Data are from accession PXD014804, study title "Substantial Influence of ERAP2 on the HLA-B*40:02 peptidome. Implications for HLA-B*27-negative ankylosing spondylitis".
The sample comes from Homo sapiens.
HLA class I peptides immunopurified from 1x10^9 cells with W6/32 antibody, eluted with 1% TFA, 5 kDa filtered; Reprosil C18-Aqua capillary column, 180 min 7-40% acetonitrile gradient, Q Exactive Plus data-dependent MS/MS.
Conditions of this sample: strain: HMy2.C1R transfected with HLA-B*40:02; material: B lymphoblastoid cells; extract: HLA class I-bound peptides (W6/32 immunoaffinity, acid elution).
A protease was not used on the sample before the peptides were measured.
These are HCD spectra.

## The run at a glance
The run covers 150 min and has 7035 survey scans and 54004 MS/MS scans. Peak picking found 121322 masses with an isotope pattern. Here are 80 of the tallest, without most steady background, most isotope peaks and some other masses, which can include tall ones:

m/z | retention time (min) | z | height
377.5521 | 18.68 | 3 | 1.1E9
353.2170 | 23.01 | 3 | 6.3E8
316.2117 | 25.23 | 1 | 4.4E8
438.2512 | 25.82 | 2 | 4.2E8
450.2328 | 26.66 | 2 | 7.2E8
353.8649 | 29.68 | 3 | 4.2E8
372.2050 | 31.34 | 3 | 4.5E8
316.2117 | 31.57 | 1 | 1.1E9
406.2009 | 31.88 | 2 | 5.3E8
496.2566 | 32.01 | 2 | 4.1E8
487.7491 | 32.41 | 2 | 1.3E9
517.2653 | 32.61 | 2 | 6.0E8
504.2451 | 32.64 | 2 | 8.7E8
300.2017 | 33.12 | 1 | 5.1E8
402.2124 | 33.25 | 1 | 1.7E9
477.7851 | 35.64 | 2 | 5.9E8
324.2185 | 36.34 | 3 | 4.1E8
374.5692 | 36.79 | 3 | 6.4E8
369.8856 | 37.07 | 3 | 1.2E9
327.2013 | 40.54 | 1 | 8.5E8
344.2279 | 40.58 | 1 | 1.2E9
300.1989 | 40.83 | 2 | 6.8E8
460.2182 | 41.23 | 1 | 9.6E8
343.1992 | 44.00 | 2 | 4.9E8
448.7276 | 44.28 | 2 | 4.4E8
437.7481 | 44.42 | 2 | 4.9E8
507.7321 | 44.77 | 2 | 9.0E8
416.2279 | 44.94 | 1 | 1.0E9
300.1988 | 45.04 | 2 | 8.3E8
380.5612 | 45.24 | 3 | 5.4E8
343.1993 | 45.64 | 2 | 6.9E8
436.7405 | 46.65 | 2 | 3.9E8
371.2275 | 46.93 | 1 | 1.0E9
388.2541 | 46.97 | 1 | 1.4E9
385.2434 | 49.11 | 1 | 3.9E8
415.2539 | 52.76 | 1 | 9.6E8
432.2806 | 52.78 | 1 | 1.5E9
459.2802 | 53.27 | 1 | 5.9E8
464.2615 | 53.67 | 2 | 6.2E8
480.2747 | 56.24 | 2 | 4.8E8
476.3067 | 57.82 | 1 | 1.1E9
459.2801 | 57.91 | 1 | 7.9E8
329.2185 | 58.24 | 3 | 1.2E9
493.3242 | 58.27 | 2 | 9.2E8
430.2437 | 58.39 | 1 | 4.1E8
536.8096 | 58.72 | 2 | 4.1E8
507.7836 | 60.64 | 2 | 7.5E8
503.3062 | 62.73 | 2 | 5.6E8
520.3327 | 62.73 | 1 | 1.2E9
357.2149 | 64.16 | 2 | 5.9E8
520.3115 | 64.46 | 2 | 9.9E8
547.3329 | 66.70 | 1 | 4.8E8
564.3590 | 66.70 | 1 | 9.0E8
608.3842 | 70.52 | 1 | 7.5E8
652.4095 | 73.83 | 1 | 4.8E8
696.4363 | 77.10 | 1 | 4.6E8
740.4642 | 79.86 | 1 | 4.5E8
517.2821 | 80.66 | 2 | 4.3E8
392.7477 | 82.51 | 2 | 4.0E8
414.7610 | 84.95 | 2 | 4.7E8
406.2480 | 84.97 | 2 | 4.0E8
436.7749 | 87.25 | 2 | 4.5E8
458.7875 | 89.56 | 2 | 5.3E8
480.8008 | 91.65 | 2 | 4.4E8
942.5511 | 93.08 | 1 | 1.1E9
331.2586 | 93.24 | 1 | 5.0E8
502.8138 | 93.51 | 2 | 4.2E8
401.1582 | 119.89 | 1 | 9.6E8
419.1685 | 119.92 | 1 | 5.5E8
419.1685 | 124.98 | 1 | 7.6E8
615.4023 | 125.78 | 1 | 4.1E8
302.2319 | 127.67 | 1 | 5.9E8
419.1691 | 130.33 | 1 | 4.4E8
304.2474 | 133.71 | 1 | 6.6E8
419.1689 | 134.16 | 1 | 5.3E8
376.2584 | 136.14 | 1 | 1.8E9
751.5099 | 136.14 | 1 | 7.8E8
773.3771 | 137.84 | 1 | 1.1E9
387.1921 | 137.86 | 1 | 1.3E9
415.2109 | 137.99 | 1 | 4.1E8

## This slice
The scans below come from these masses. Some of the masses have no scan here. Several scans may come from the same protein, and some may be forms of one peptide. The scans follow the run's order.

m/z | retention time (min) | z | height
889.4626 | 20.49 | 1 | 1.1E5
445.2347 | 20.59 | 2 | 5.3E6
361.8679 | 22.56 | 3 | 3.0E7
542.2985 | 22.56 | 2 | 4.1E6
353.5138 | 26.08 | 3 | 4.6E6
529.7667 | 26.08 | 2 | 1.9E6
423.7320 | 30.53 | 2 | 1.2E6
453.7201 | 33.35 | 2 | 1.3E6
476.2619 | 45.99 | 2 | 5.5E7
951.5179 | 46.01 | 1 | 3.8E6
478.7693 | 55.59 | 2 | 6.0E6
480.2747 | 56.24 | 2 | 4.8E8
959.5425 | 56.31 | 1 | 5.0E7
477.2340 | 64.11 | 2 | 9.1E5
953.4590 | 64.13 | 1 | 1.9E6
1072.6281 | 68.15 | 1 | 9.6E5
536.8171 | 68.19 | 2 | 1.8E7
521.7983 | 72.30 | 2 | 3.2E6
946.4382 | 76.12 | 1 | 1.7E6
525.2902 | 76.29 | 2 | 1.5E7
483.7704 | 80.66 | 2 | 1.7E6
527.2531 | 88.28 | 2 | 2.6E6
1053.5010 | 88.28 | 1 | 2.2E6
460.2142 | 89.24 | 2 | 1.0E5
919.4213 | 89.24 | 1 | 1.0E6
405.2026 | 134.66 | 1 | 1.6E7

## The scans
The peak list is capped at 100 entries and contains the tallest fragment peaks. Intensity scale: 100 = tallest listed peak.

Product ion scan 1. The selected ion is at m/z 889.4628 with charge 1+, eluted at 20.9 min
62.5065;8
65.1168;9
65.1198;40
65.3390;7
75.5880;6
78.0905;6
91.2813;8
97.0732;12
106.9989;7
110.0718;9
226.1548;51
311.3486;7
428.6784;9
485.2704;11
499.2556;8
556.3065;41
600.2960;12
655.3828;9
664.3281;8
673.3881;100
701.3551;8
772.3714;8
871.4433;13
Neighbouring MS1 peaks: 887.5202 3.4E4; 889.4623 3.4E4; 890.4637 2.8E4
Call: SEPKGTTAV - secure, 98%
From: Protein SHQ1 homolog (SHQ1, Q6PI26)
Peak annotations: 673.3881 = y7, 499.2556 = b5, 600.2960 = b6, 701.3551 = b7, 772.3714 = b8, 655.3828 = y7-18, 871.4433 = p-18, 226.1548 = internal PK, 485.2704 = internal PKGTT, 556.3065 = internal PKGTTA

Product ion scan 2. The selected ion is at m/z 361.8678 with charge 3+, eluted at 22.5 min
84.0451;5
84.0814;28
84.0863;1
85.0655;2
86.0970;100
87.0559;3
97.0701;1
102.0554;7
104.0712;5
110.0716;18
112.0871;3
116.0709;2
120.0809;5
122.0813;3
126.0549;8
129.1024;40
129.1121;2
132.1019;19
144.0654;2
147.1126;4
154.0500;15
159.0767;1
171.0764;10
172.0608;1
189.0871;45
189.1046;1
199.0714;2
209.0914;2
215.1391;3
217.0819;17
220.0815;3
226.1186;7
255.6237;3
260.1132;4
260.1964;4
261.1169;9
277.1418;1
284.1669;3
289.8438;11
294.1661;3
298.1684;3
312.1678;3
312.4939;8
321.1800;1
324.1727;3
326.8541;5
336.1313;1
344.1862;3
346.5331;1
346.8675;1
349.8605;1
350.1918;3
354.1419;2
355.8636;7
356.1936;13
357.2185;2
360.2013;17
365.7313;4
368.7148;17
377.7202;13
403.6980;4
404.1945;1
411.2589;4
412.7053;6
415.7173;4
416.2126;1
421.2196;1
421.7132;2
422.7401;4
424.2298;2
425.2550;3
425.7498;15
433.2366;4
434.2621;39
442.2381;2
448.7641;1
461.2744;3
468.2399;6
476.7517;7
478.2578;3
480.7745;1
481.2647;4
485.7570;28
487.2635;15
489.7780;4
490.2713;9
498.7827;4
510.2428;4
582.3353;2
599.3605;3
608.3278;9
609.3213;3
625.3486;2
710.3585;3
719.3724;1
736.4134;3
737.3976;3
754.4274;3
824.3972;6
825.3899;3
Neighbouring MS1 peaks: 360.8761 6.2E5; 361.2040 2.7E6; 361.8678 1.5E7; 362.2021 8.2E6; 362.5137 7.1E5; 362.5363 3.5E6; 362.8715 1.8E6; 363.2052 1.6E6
Call: SEHRLSNKL - secure, 99%
From: Prostate tumor-overexpressed gene 1 protein (PTOV1, Q86YD1)
Peak annotations: 132.1019 = y1, 260.1964 = y2, 461.2744 = y4, 365.7313 = y6(2+), 434.2621 = y7(2+), 289.8438 = y7(3+), 498.7827 = y8(2+), 217.0819 = b2, 354.1419 = b3, 510.2428 = b4, 255.6237 = b4(2+), 312.1678 = b5(2+), 710.3585 = b6, 824.3972 = b7, 412.7053 = b7(2+), 476.7517 = b8(2+), 357.2185 = y3-17, 425.2550 = y7-18(2+), 425.7498 = y7-17(2+), 489.7780 = y8-18(2+), 490.2713 = y8-17(2+), 199.0714 = b2-18, 336.1313 = b3-18, 403.6980 = b7-18(2+), 404.1945 = b7-17(2+), 468.2399 = b8-17(2+), 189.0871 = a2, 355.8636 = p-18(3+), 356.1936 = p-17(3+), 294.1661 = internal HR, 84.0451 = Imm-E-18, 84.0814 = Imm-K-17, 86.0970 = Imm-L/I, 87.0559 = Imm-N, 102.0554 = Imm-E, 110.0716 = Imm-H, 112.0871 = Imm-R-17, 129.1121 = Imm-R

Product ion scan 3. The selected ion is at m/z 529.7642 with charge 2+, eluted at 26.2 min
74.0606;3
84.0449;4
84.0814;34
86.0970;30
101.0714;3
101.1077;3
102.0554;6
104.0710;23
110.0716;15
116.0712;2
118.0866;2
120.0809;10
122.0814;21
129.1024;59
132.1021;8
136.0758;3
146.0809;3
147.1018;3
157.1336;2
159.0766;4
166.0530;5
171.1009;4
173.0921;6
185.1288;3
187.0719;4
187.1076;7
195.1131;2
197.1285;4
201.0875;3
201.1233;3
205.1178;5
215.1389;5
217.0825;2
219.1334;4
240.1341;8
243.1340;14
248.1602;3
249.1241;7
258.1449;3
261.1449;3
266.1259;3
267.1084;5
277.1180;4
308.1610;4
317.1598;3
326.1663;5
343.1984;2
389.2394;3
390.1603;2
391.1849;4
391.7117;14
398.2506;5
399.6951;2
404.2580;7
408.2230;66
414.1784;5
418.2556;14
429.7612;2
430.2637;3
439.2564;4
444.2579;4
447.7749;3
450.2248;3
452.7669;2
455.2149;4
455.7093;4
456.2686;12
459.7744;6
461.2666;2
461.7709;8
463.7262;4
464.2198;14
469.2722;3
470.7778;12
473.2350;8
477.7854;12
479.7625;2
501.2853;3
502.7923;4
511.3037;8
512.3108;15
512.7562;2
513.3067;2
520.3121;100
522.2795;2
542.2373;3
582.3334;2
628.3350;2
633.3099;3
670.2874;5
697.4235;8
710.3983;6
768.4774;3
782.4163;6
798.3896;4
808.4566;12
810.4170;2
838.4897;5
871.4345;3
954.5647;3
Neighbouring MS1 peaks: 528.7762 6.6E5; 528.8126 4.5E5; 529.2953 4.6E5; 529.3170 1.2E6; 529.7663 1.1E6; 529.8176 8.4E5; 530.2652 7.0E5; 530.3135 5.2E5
Call: FEHQQKEL - probable, 90%
From: Heat shock cognate 71 kDa protein (HSPA8, P11142)
Peak annotations: 132.1021 = y1, 261.1449 = y2, 389.2394 = y3, 782.4163 = y6, 391.7117 = y6(2+), 277.1180 = b2, 414.1784 = b3, 542.2373 = b4, 798.3896 = b6, 399.6951 = b6(2+), 464.2198 = b7(2+), 243.1340 = y2-18, 628.3350 = y5-17, 391.1849 = b6-17(2+), 455.2149 = b7-18(2+), 455.7093 = b7-17(2+), 249.1241 = a2, 522.2795 = internal HQQK, 84.0449 = Imm-E-18, 84.0814 = Imm-K-17, 86.0970 = Imm-L/I, 101.0714 = Imm-Q, 101.1077 = Imm-K, 102.0554 = Imm-E, 110.0716 = Imm-H, 120.0809 = Imm-F

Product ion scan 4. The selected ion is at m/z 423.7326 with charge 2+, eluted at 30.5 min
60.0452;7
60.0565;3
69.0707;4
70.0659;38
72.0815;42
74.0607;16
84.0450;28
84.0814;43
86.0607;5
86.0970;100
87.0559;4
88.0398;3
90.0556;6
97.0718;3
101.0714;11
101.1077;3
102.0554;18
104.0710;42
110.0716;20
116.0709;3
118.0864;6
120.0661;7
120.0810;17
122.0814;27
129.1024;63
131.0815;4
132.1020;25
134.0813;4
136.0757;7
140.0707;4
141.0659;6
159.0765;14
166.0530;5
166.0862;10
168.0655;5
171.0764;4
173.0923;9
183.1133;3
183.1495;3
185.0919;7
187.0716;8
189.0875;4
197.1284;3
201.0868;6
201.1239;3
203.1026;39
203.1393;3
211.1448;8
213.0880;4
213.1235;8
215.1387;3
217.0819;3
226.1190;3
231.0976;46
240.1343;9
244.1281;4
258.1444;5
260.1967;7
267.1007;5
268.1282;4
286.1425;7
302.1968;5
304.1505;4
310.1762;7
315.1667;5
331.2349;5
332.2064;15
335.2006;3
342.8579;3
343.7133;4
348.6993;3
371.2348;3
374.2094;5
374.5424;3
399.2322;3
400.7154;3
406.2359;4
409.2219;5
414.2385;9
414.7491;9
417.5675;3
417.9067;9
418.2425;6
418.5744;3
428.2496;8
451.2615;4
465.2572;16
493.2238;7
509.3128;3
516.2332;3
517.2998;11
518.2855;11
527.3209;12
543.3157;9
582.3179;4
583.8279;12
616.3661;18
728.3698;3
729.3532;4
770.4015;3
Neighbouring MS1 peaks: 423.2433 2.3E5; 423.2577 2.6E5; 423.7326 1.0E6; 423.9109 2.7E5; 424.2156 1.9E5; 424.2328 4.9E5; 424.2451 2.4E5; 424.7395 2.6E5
Call: TEVGEKIA - probable, 90%
From: Eukaryotic translation initiation factor 2 subunit 3 (EIF2S3, P41091) (or a close relative)
Peak annotations: 90.0556 = y1, 203.1393 = y2, 331.2349 = y3, 517.2998 = y5, 616.3661 = y6, 231.0976 = b2, 516.2332 = b5, 213.0880 = b2-18, 74.0607 = a1, 203.1026 = a2, 268.1282 = internal EVG-18, 286.1425 = internal EVG, 315.1667 = internal GEK, 414.2385 = internal VGEK, 428.2496 = internal GEKI, 72.0815 = Imm-V, 84.0450 = Imm-E-18, 84.0814 = Imm-K-17, 86.0970 = Imm-L/I, 101.1077 = Imm-K, 102.0554 = Imm-E

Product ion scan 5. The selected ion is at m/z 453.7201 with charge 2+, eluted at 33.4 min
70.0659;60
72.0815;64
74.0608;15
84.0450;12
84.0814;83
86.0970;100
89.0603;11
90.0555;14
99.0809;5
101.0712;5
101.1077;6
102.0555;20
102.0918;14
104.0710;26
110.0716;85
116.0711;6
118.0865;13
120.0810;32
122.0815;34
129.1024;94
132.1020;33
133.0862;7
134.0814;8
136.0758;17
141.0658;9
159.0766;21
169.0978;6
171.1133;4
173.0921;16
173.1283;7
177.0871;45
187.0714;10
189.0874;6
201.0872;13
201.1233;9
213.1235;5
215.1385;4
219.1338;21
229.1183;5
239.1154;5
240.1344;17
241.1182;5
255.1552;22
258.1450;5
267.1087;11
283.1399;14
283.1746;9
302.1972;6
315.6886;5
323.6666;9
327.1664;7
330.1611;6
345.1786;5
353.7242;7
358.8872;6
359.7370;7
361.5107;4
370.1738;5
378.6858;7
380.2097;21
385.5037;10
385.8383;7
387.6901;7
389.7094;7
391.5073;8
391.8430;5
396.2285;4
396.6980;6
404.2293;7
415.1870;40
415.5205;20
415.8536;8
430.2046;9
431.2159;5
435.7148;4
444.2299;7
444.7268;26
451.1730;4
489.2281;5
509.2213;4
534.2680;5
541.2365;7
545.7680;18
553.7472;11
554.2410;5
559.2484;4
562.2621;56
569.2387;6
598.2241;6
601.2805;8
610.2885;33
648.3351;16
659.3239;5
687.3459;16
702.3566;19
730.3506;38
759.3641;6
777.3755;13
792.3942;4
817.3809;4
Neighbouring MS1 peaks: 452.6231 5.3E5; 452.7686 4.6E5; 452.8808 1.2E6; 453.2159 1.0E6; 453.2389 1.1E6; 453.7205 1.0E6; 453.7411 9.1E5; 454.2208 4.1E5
Call: REFEPASA - probable, 90%
From: Ubiquitin carboxyl-terminal hydrolase 39 (USP39, Q53GS9)
Peak annotations: 90.0555 = y1, 177.0871 = y2, 345.1786 = y4, 562.2621 = b4, 659.3239 = b5, 330.1611 = b5(2+), 730.3506 = b6, 817.3809 = b7, 159.0766 = y2-18, 327.1664 = y4-18, 534.2680 = a4, 702.3566 = a6, 70.0659 = Imm-P, 84.0450 = Imm-E-18, 102.0555 = Imm-E, 120.0810 = Imm-F

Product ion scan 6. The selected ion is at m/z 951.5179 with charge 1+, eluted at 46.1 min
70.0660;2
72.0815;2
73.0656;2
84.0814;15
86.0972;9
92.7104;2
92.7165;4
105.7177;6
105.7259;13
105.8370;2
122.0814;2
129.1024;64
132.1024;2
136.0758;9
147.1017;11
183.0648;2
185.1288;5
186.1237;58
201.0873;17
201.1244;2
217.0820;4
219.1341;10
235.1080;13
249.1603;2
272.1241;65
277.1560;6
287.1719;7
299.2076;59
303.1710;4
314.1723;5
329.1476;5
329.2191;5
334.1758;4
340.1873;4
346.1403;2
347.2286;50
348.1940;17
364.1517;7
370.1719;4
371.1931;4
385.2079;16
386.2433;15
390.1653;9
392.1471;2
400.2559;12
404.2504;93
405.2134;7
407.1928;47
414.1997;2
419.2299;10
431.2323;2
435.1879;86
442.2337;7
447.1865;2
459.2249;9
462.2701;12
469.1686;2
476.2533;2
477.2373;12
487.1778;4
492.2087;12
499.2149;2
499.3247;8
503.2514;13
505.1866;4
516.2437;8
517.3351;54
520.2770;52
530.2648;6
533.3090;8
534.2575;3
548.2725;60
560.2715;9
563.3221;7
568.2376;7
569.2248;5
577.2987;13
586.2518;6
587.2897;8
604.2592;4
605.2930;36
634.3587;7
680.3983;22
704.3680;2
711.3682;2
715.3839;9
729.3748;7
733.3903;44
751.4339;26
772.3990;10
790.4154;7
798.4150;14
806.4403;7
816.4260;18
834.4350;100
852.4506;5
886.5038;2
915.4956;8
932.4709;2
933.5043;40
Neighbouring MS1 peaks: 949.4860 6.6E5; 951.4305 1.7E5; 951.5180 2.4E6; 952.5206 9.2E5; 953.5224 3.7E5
Call: AEAYLGKTV - secure, 99%
From: Heat shock cognate 71 kDa protein (HSPA8, P11142)
Peak annotations: 219.1341 = y2, 347.2286 = y3, 404.2504 = y4, 517.3351 = y5, 680.3983 = y6, 751.4339 = y7, 201.0873 = b2, 272.1241 = b3, 435.1879 = b4, 548.2725 = b5, 605.2930 = b6, 733.3903 = b7, 834.4350 = b8, 201.1244 = y2-18, 329.2191 = y3-18, 386.2433 = y4-18, 499.3247 = y5-18, 530.2648 = b5-18, 715.3839 = b7-18, 816.4260 = b8-18, 407.1928 = a4, 520.2770 = a5, 577.2987 = a6, 806.4403 = a8, 933.5043 = p-18, 186.1237 = internal GK, 235.1080 = internal AY, 249.1603 = internal YL-28, 277.1560 = internal YL, 287.1719 = internal GKT, 299.2076 = internal LGK, 334.1758 = internal YLG, 346.1403 = internal EAY-18, 348.1940 = internal AYL, 364.1517 = internal EAY, 400.2559 = internal LGKT, 405.2134 = internal AYLG, 462.2701 = internal YLGK, 477.2373 = internal EAYL, 72.0815 = Imm-V, 84.0814 = Imm-K-17, 86.0972 = Imm-L/I, 136.0758 = Imm-Y

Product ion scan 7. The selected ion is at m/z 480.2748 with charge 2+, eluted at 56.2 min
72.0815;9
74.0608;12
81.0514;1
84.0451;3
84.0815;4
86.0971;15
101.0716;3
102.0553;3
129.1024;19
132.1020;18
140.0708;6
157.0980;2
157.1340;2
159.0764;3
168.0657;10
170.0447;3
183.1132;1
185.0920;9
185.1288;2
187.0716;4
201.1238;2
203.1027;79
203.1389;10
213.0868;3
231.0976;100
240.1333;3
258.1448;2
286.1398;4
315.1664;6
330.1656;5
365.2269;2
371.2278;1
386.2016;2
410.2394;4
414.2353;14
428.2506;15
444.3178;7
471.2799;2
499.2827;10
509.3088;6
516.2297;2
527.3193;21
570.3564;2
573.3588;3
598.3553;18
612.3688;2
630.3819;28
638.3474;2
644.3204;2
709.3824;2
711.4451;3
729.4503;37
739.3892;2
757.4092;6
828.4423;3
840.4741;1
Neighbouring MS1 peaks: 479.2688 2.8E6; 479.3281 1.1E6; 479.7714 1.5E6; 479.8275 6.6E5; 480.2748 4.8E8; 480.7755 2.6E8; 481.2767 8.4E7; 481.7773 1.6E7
Relative to scan 4, this peptide measures about 113.08 Da heavier. Recurring here: that scan's b2 and b5. Moved by the same mass: scan 4's y1 to 203.1389 (y2 here), y3 to 444.3178 (y4 here), y5 to 630.3819 (y6 here), y6 to 729.4503 (y7 here).
Call: TEVGEKIAL - secure, 99%
From: Eukaryotic translation initiation factor 2 subunit 3 (EIF2S3, P41091) (or a close relative)
Peak annotations: 132.1020 = y1, 203.1389 = y2, 444.3178 = y4, 573.3588 = y5, 630.3819 = y6, 729.4503 = y7, 365.2269 = y7(2+), 231.0976 = b2, 330.1656 = b3, 516.2297 = b5, 644.3204 = b6, 757.4092 = b7, 828.4423 = b8, 185.1288 = y2-18, 612.3688 = y6-18, 711.4451 = y7-18, 840.4741 = y8-18, 213.0868 = b2-18, 74.0608 = a1, 203.1027 = a2, 129.1024 = internal VG-28, 157.0980 = internal VG, 159.0764 = internal GE-28, 187.0716 = internal GE, 240.1333 = internal EK-18, 258.1448 = internal EK, 286.1398 = internal EVG, 315.1664 = internal GEK, 371.2278 = internal EKI, 414.2353 = internal VGEK, 428.2506 = internal GEKI, 72.0815 = Imm-V, 84.0451 = Imm-E-18, 84.0815 = Imm-K-17, 86.0971 = Imm-L/I, 102.0553 = Imm-E

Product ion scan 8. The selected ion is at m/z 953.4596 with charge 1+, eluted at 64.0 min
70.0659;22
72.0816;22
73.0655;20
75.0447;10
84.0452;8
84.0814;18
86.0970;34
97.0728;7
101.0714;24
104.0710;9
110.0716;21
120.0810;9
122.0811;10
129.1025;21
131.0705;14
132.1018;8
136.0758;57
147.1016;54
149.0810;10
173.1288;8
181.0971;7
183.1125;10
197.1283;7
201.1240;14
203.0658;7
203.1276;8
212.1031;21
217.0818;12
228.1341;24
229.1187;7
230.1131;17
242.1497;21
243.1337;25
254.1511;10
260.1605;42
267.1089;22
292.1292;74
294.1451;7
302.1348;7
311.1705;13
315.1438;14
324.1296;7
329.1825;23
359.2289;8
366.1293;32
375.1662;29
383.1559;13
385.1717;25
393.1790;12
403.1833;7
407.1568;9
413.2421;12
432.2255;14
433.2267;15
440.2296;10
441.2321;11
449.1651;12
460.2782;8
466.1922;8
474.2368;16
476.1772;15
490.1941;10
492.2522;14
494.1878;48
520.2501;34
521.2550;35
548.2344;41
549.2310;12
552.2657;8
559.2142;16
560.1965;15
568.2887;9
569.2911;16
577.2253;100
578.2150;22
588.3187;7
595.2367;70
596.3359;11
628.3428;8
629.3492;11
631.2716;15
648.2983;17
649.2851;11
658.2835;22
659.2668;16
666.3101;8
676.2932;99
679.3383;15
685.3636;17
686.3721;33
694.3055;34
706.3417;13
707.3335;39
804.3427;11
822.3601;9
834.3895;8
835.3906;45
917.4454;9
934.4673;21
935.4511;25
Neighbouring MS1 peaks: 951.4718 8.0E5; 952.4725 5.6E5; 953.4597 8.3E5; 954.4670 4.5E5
Call: SDYQTVQI - probable, 95%
From: Prolyl endopeptidase (PREP, P48147)
Peak annotations: 132.1018 = y1, 260.1605 = y2, 359.2289 = y3, 460.2782 = y4, 203.0658 = b2, 366.1293 = b3, 494.1878 = b4, 595.2367 = b5, 694.3055 = b6, 822.3601 = b7, 242.1497 = y2-18, 476.1772 = b4-18, 577.2253 = b5-18, 578.2150 = b5-17, 676.2932 = b6-18, 466.1922 = a4, 666.3101 = a6, 935.4511 = p-18, 311.1705 = internal QTV-18, 329.1825 = internal QTV, 375.1662 = internal YQT-18, 393.1790 = internal YQT, 407.1568 = internal DYQ, 72.0816 = Imm-V, 84.0452 = Imm-Q-17, 86.0970 = Imm-L/I, 101.0714 = Imm-Q, 136.0758 = Imm-Y

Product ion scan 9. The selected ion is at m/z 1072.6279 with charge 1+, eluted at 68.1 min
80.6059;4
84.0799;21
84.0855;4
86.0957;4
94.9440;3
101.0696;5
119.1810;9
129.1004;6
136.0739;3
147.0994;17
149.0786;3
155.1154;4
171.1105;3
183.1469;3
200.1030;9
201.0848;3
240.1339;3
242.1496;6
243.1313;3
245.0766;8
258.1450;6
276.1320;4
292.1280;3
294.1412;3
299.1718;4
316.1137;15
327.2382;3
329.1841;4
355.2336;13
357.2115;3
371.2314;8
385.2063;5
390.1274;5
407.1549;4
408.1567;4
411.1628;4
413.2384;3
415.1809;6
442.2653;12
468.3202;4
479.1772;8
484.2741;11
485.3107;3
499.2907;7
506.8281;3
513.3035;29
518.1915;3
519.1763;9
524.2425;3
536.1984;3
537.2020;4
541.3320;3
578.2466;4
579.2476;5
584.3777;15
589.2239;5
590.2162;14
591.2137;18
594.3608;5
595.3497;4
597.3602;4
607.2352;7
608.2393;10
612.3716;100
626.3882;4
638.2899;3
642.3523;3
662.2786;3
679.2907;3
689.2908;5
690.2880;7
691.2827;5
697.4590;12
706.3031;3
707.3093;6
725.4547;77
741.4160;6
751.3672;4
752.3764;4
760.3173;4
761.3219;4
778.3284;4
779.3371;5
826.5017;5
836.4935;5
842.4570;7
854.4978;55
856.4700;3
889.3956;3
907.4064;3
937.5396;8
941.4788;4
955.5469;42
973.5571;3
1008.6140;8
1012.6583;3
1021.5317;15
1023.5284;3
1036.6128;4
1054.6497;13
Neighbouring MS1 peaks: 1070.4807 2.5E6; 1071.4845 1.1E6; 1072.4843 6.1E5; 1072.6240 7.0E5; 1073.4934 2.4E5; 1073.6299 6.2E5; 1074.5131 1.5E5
Call: KEIAAVIETV - secure, 99%
From: COMM domain-containing protein 6 (COMMD6, Q7Z4G1)
Peak annotations: 258.1450 = b2, 371.2314 = b3, 442.2653 = b4, 513.3035 = b5, 612.3716 = b6, 725.4547 = b7, 854.4978 = b8, 955.5469 = b9, 594.3608 = b6-18, 595.3497 = b6-17, 836.4935 = b8-18, 937.5396 = b9-18, 485.3107 = a5, 584.3777 = a6, 697.4590 = a7, 826.5017 = a8, 242.1496 = internal AAV, 355.2336 = internal IAAV, 385.2063 = internal EIAA, 413.2384 = internal AVIE, 84.0799 = Imm-K-17, 86.0957 = Imm-L/I

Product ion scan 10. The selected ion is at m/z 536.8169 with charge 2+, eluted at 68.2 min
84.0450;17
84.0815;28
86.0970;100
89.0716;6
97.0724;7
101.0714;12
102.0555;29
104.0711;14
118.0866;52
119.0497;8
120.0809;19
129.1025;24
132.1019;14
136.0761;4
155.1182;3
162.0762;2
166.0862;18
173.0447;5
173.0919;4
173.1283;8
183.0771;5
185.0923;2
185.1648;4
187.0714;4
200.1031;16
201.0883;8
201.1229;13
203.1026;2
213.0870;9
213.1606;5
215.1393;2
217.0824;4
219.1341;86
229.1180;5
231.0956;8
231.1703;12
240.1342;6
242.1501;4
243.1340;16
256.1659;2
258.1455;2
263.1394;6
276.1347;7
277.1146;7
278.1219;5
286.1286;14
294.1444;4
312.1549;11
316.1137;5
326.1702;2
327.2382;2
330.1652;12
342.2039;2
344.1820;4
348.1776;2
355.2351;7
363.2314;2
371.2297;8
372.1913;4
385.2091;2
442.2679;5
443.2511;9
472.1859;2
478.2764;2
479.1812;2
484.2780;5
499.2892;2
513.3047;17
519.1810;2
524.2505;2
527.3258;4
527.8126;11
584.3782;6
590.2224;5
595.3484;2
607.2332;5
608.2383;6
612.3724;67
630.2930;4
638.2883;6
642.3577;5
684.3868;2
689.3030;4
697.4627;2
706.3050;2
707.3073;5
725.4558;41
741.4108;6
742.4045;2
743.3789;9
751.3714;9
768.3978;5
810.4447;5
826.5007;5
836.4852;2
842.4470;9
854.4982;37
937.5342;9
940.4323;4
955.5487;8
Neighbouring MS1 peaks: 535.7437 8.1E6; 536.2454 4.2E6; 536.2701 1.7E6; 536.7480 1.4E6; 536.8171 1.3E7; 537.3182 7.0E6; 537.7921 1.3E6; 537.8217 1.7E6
The same neutral mass as scan 9, in a different charge state and at about the same time. The peaks in common include that scan's b2, b3, b4, b5, b6, b7, b8 and b9.
Call: KEIAAVIETV - secure, 99%
From: COMM domain-containing protein 6 (COMMD6, Q7Z4G1)
Peak annotations: 118.0866 = y1, 219.1341 = y2, 348.1776 = y3, 258.1455 = b2, 371.2297 = b3, 442.2679 = b4, 513.3047 = b5, 612.3724 = b6, 725.4558 = b7, 363.2314 = b7(2+), 854.4982 = b8, 955.5487 = b9, 478.2764 = b9(2+), 201.1229 = y2-18, 330.1652 = y3-18, 443.2511 = y4-18, 240.1342 = b2-18, 595.3484 = b6-17, 836.4852 = b8-18, 937.5342 = b9-18, 584.3782 = a6, 697.4627 = a7, 826.5007 = a8, 527.8126 = p-18(2+), 185.1648 = internal VI-28, 213.1606 = internal VI, 215.1393 = internal EI-28, 242.1501 = internal AAV, 243.1340 = internal EI, 256.1659 = internal IAA, 326.1702 = internal IET-18, 342.2039 = internal VIE, 344.1820 = internal IET, 355.2351 = internal IAAV, 385.2091 = internal EIAA, 84.0450 = Imm-E-18, 84.0815 = Imm-K-17, 86.0970 = Imm-L/I, 102.0555 = Imm-E

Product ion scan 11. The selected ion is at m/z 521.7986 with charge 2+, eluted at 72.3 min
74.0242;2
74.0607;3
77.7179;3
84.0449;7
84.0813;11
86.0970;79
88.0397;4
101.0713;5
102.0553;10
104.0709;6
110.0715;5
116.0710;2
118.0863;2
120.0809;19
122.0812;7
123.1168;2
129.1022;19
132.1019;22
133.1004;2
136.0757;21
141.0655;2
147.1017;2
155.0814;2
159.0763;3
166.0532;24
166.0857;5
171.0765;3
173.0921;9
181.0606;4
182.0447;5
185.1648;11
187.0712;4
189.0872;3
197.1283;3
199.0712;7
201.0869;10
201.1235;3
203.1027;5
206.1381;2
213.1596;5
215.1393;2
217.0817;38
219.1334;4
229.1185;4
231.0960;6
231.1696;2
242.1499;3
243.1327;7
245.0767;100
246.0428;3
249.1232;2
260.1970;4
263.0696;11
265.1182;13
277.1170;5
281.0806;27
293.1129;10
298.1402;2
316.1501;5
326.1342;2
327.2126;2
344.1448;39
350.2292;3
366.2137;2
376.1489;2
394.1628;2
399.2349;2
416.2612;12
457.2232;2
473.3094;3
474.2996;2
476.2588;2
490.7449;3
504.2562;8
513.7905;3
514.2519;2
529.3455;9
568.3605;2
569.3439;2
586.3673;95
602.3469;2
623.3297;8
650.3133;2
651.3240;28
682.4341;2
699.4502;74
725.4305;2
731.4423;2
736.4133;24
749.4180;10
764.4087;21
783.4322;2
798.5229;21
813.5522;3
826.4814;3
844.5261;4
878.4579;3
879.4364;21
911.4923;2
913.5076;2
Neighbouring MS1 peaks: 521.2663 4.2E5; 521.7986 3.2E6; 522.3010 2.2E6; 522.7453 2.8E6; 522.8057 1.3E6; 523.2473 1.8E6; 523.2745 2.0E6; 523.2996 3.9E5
Call: EDVLGLQRI - probable, 85%; alternatively EDVLGLRQI - outside chance, 15%
These differ by one swap of neighbours.
From: Protein unc-119 homolog A (UNC119, Q13432)
Peak annotations under the best match: 132.1019 = y1, 416.2612 = y3, 529.3455 = y4, 586.3673 = y5, 699.4502 = y6, 350.2292 = y6(2+), 798.5229 = y7, 245.0767 = b2, 344.1448 = b3, 514.2519 = b5, 911.4923 = b8, 399.2349 = y3-17, 569.3439 = y5-17, 326.1342 = b3-18, 102.0553 = a1, 217.0817 = a2, 316.1501 = a3, 185.1648 = internal VL-28, 213.1596 = internal VL, 242.1499 = internal LQ, 84.0449 = Imm-E-18, 86.0970 = Imm-L/I, 88.0397 = Imm-D, 101.0713 = Imm-Q
Probable co-eluting peptide: REFAFIDM[+15.9949], 2+, precursor 522.75. Ions: 166.0532 = y1, 281.0806 = y2, 394.1628 = y3, 504.2562 = b4, 651.3240 = b5, 764.4087 = b6, 879.4364 = b7

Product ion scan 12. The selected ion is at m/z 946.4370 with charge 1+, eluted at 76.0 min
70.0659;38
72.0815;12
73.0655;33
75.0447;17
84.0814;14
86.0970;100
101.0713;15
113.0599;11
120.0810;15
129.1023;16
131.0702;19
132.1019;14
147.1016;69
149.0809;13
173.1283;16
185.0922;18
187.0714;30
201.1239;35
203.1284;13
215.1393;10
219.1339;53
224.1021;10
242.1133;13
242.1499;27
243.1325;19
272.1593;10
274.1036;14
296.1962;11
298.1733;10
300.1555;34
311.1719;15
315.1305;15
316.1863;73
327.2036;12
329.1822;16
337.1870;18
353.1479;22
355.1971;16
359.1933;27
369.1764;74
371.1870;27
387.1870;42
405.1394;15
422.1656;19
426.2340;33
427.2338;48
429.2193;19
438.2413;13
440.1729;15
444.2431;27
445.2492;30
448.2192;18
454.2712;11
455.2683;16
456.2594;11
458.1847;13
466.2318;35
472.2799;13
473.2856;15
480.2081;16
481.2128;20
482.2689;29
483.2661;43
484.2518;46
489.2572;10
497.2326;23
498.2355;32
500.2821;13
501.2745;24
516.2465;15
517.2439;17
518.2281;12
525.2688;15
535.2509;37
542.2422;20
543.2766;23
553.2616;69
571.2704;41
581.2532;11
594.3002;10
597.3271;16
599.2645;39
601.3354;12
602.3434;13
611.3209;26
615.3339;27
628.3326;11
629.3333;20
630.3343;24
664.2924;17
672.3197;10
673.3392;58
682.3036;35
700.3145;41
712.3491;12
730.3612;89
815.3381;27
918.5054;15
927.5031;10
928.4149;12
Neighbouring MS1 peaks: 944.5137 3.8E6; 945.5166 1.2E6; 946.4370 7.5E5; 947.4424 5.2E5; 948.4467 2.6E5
Call: SEGPSLEDL - favoured, 80%; alternatively ADSLPSEDL - outside chance, 15%
More than one peptide fits the precursor and some of the fragments.
From: Centromere protein M (CENPM, Q9NSP4), if the peptide is right
Peak annotations under the best match: 132.1019 = y1, 489.2572 = y4, 673.3392 = y6, 730.3612 = y7, 274.1036 = b3, 458.1847 = b5, 571.2704 = b6, 700.3145 = b7, 815.3381 = b8, 712.3491 = y7-18, 353.1479 = b4-18, 440.1729 = b5-18, 553.2616 = b6-18, 682.3036 = b7-18, 543.2766 = a6, 672.3197 = a7, 224.1021 = internal GPS-18, 242.1133 = internal GPS, 298.1733 = internal PSL, 355.1971 = internal GPSL, 542.2422 = internal PSLED, 70.0659 = Imm-P, 86.0970 = Imm-L/I

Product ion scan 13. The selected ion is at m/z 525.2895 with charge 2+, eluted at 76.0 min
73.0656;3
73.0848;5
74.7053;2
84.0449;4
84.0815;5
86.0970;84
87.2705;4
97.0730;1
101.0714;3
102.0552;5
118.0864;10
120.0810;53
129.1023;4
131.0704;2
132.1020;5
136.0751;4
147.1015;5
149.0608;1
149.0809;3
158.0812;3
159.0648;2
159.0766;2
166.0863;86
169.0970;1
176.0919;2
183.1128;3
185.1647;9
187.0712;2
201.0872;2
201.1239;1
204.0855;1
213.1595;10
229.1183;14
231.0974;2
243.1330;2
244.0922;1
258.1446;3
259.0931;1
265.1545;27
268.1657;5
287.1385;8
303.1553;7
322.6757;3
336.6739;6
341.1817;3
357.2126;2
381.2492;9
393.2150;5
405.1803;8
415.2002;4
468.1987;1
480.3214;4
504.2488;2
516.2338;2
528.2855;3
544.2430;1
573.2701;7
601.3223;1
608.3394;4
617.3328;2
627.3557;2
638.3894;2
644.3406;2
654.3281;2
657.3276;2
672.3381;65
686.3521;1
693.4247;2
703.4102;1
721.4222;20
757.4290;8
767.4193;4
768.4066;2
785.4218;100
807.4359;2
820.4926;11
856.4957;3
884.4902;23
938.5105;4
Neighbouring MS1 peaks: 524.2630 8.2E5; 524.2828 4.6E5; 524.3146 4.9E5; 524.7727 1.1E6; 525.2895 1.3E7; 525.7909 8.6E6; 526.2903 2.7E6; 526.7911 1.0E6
Call: KEM[+15.9949]PAVLVF - secure, 99%
From: Protein disulfide-isomerase TMX3 (TMX3, Q96JJ7)
Peak annotations: 166.0863 = y1, 265.1545 = y2, 258.1446 = b2, 405.1803 = b3, 573.2701 = b5, 287.1385 = b5(2+), 672.3381 = b6, 336.6739 = b6(2+), 785.4218 = b7, 393.2150 = b7(2+), 884.4902 = b8, 341.1817 = b3-64, 608.3394 = b6-64, 654.3281 = b6-18, 721.4222 = b7-64, 767.4193 = b7-18, 820.4926 = b8-64, 644.3406 = a6, 757.4290 = a7, 856.4957 = a8, 169.0970 = internal PA, 185.1647 = internal VL-28, 213.1595 = internal VL, 268.1657 = internal PAV, 381.2492 = internal PAVL, 415.2002 = internal M[+15.9949]PAV, 480.3214 = internal PAVLV, 84.0449 = Imm-E-18, 84.0815 = Imm-K-17, 86.0970 = Imm-L/I, 102.0552 = Imm-E, 120.0810 = Imm-F

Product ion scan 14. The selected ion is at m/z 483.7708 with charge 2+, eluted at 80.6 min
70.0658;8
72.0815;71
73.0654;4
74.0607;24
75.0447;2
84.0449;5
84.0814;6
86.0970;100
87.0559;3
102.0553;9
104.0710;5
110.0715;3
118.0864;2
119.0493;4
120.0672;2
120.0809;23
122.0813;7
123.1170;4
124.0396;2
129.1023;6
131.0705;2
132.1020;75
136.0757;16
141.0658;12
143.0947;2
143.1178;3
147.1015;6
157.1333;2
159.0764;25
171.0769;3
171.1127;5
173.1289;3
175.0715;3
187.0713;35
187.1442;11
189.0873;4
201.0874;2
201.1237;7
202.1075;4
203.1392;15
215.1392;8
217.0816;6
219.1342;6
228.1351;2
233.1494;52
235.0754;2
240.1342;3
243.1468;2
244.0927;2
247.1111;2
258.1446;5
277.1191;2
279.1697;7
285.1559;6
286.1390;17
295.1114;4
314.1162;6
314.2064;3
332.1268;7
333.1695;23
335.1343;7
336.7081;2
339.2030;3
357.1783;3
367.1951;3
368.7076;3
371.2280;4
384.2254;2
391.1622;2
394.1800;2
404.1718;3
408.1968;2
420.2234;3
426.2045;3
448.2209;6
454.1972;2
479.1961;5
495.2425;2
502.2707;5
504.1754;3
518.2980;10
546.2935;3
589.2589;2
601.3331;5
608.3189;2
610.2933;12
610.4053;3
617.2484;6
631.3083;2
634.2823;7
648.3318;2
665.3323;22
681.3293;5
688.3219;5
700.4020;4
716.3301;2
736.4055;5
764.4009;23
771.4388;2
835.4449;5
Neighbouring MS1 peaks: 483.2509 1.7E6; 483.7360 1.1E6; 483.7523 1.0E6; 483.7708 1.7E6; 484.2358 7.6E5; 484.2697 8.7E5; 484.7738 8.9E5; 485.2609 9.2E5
Call: KEIFM[+15.9949]VAL - secure, 99%
From: Proteasome activator complex subunit 4 (PSME4, Q14997)
Peak annotations: 132.1020 = y1, 203.1392 = y2, 258.1446 = b2, 371.2280 = b3, 518.2980 = b4, 665.3323 = b5, 333.1695 = b5(2+), 764.4009 = b6, 835.4449 = b7, 240.1342 = b2-18, 601.3331 = b5-64, 700.4020 = b6-64, 771.4388 = b7-64, 736.4055 = a6, 143.1178 = internal VA-28, 171.1127 = internal VA, 247.1111 = internal M[+15.9949]V, 295.1114 = internal FM[+15.9949], 394.1800 = internal FM[+15.9949]V, 408.1968 = internal IFM[+15.9949], 72.0815 = Imm-V, 84.0449 = Imm-E-18, 84.0814 = Imm-K-17, 86.0970 = Imm-L/I, 102.0553 = Imm-E, 120.0809 = Imm-F

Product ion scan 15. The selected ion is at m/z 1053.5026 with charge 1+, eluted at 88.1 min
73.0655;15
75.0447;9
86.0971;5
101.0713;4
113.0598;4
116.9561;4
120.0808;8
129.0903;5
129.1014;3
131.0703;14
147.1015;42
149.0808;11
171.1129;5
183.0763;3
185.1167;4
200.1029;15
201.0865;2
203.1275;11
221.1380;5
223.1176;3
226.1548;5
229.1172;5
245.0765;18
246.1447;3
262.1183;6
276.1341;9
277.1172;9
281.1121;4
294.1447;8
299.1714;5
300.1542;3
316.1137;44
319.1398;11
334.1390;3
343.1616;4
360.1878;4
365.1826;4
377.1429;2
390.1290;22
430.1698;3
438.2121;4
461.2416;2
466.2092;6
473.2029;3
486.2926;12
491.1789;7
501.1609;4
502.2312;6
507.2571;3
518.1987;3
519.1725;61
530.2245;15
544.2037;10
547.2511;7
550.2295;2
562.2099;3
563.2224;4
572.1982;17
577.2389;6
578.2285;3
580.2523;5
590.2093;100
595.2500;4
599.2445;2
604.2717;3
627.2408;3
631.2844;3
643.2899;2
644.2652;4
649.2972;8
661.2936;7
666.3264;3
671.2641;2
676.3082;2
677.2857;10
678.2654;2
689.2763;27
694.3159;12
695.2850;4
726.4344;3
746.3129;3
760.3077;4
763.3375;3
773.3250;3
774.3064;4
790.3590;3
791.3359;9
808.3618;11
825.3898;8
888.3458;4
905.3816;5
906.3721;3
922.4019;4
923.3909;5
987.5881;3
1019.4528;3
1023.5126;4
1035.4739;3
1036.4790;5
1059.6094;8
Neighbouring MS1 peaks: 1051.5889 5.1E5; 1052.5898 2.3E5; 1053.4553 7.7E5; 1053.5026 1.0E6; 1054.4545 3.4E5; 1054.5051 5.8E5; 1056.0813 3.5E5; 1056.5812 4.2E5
Call: VEFGNFNNL - secure, 99%
From: Zinc finger protein 770 (ZNF770, Q6IQ21)
Peak annotations: 246.1447 = y2, 360.1878 = y3, 507.2571 = y4, 825.3898 = y7, 229.1172 = b2, 547.2511 = b5, 694.3159 = b6, 808.3618 = b7, 922.4019 = b8, 604.2717 = y5-17, 661.2936 = y6-17, 530.2245 = b5-17, 676.3082 = b6-18, 790.3590 = b7-18, 791.3359 = b7-17, 905.3816 = b8-17, 666.3264 = a6, 1036.4790 = p-17, 86.0971 = Imm-L/I, 120.0808 = Imm-F

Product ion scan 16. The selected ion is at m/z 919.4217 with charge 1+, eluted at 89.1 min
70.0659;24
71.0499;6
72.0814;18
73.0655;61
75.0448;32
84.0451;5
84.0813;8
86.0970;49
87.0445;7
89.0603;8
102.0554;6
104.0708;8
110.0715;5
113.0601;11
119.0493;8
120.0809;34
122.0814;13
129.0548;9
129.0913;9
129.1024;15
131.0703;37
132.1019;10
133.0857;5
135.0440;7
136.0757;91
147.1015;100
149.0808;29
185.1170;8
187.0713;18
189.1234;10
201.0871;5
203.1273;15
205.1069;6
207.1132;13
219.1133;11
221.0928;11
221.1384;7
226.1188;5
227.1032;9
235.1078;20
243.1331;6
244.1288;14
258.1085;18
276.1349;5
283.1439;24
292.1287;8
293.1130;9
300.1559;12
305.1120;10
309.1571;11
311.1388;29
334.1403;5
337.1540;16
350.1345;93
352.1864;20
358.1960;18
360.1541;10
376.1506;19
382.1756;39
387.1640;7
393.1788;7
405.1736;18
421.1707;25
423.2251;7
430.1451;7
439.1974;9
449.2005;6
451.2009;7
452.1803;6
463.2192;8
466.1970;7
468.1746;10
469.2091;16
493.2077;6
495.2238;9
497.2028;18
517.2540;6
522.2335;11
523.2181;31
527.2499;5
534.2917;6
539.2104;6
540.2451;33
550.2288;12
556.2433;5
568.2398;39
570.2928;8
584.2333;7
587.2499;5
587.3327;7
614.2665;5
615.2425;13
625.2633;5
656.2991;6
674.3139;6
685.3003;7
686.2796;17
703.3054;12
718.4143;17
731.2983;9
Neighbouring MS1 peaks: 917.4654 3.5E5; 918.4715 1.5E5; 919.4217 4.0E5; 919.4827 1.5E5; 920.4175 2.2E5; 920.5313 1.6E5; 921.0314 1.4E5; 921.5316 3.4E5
Call: GEYFAYGL - secure, 98%
From: Prolyl endopeptidase (PREP, P48147)
Peak annotations: 132.1019 = y1, 189.1234 = y2, 352.1864 = y3, 423.2251 = y4, 570.2928 = y5, 187.0713 = b2, 350.1345 = b3, 497.2028 = b4, 568.2398 = b5, 731.2983 = b6, 550.2288 = b5-18, 469.2091 = a4, 540.2451 = a5, 703.3054 = a6, 292.1287 = internal AYG, 382.1756 = internal YFA, 439.1974 = internal FAYG, 84.0451 = Imm-E-18, 86.0970 = Imm-L/I, 102.0554 = Imm-E, 120.0809 = Imm-F, 136.0757 = Imm-Y

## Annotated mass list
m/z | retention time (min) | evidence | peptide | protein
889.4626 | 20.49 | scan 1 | SEPKGTTAV | SHQ1
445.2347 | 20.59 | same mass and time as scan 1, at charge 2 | SEPKGTTAV | SHQ1
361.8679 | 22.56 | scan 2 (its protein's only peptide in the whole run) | SEHRLSNKL | PTOV1 (rests on one peptide)
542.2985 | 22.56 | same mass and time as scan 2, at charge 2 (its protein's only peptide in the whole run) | SEHRLSNKL | PTOV1 (rests on one peptide)
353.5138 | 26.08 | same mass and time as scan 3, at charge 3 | FEHQQKEL | HSPA8
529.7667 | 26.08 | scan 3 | FEHQQKEL | HSPA8
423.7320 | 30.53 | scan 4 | TEVGEKIA | EIF2S3 (or a close relative)
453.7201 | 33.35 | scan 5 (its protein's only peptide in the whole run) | REFEPASA | USP39 (rests on one peptide)
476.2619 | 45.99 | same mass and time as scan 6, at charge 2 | AEAYLGKTV | HSPA8
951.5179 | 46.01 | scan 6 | AEAYLGKTV | HSPA8
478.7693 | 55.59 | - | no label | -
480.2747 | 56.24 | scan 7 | TEVGEKIAL | EIF2S3 (or a close relative)
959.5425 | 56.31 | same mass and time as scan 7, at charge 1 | TEVGEKIAL | EIF2S3 (or a close relative)
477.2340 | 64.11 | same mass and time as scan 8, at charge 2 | SDYQTVQI | PREP
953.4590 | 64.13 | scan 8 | SDYQTVQI | PREP
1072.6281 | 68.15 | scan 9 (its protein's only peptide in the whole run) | KEIAAVIETV | COMMD6 (rests on one peptide)
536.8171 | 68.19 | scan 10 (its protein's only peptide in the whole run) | KEIAAVIETV | COMMD6 (rests on one peptide)
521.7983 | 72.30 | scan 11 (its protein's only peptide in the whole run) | EDVLGLQRI | UNC119 (rests on one peptide)
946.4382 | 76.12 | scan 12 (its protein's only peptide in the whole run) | SEGPSLEDL (uncertain) | CENPM, if the peptide is right (rests on one peptide)
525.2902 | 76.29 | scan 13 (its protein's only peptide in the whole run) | KEM[+15.9949]PAVLVF | TMX3 (rests on one peptide)
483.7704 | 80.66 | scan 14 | KEIFM[+15.9949]VAL | PSME4
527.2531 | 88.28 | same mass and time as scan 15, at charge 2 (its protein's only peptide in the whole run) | VEFGNFNNL | ZNF770 (rests on one peptide)
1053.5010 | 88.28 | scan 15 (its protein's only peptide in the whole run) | VEFGNFNNL | ZNF770 (rests on one peptide)
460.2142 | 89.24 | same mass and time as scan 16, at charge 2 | GEYFAYGL | PREP
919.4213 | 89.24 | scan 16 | GEYFAYGL | PREP
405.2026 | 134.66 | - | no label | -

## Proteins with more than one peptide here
- Scans 3 and 6: 2 peptides of Heat shock cognate 71 kDa protein (HSPA8, P11142). These scans cover residues 131-139 and 592-599 of its 646 residues.
- Scans 4 and 7: 2 peptides of Eukaryotic translation initiation factor 2 subunit 3 (EIF2S3, P41091). These scans cover residues 435-443 of its 472 residues. Each could also come from a close relative.
- Scans 8 and 16: 2 peptides of Prolyl endopeptidase (PREP, P48147). These scans cover residues 136-143 and 433-440 of its 710 residues.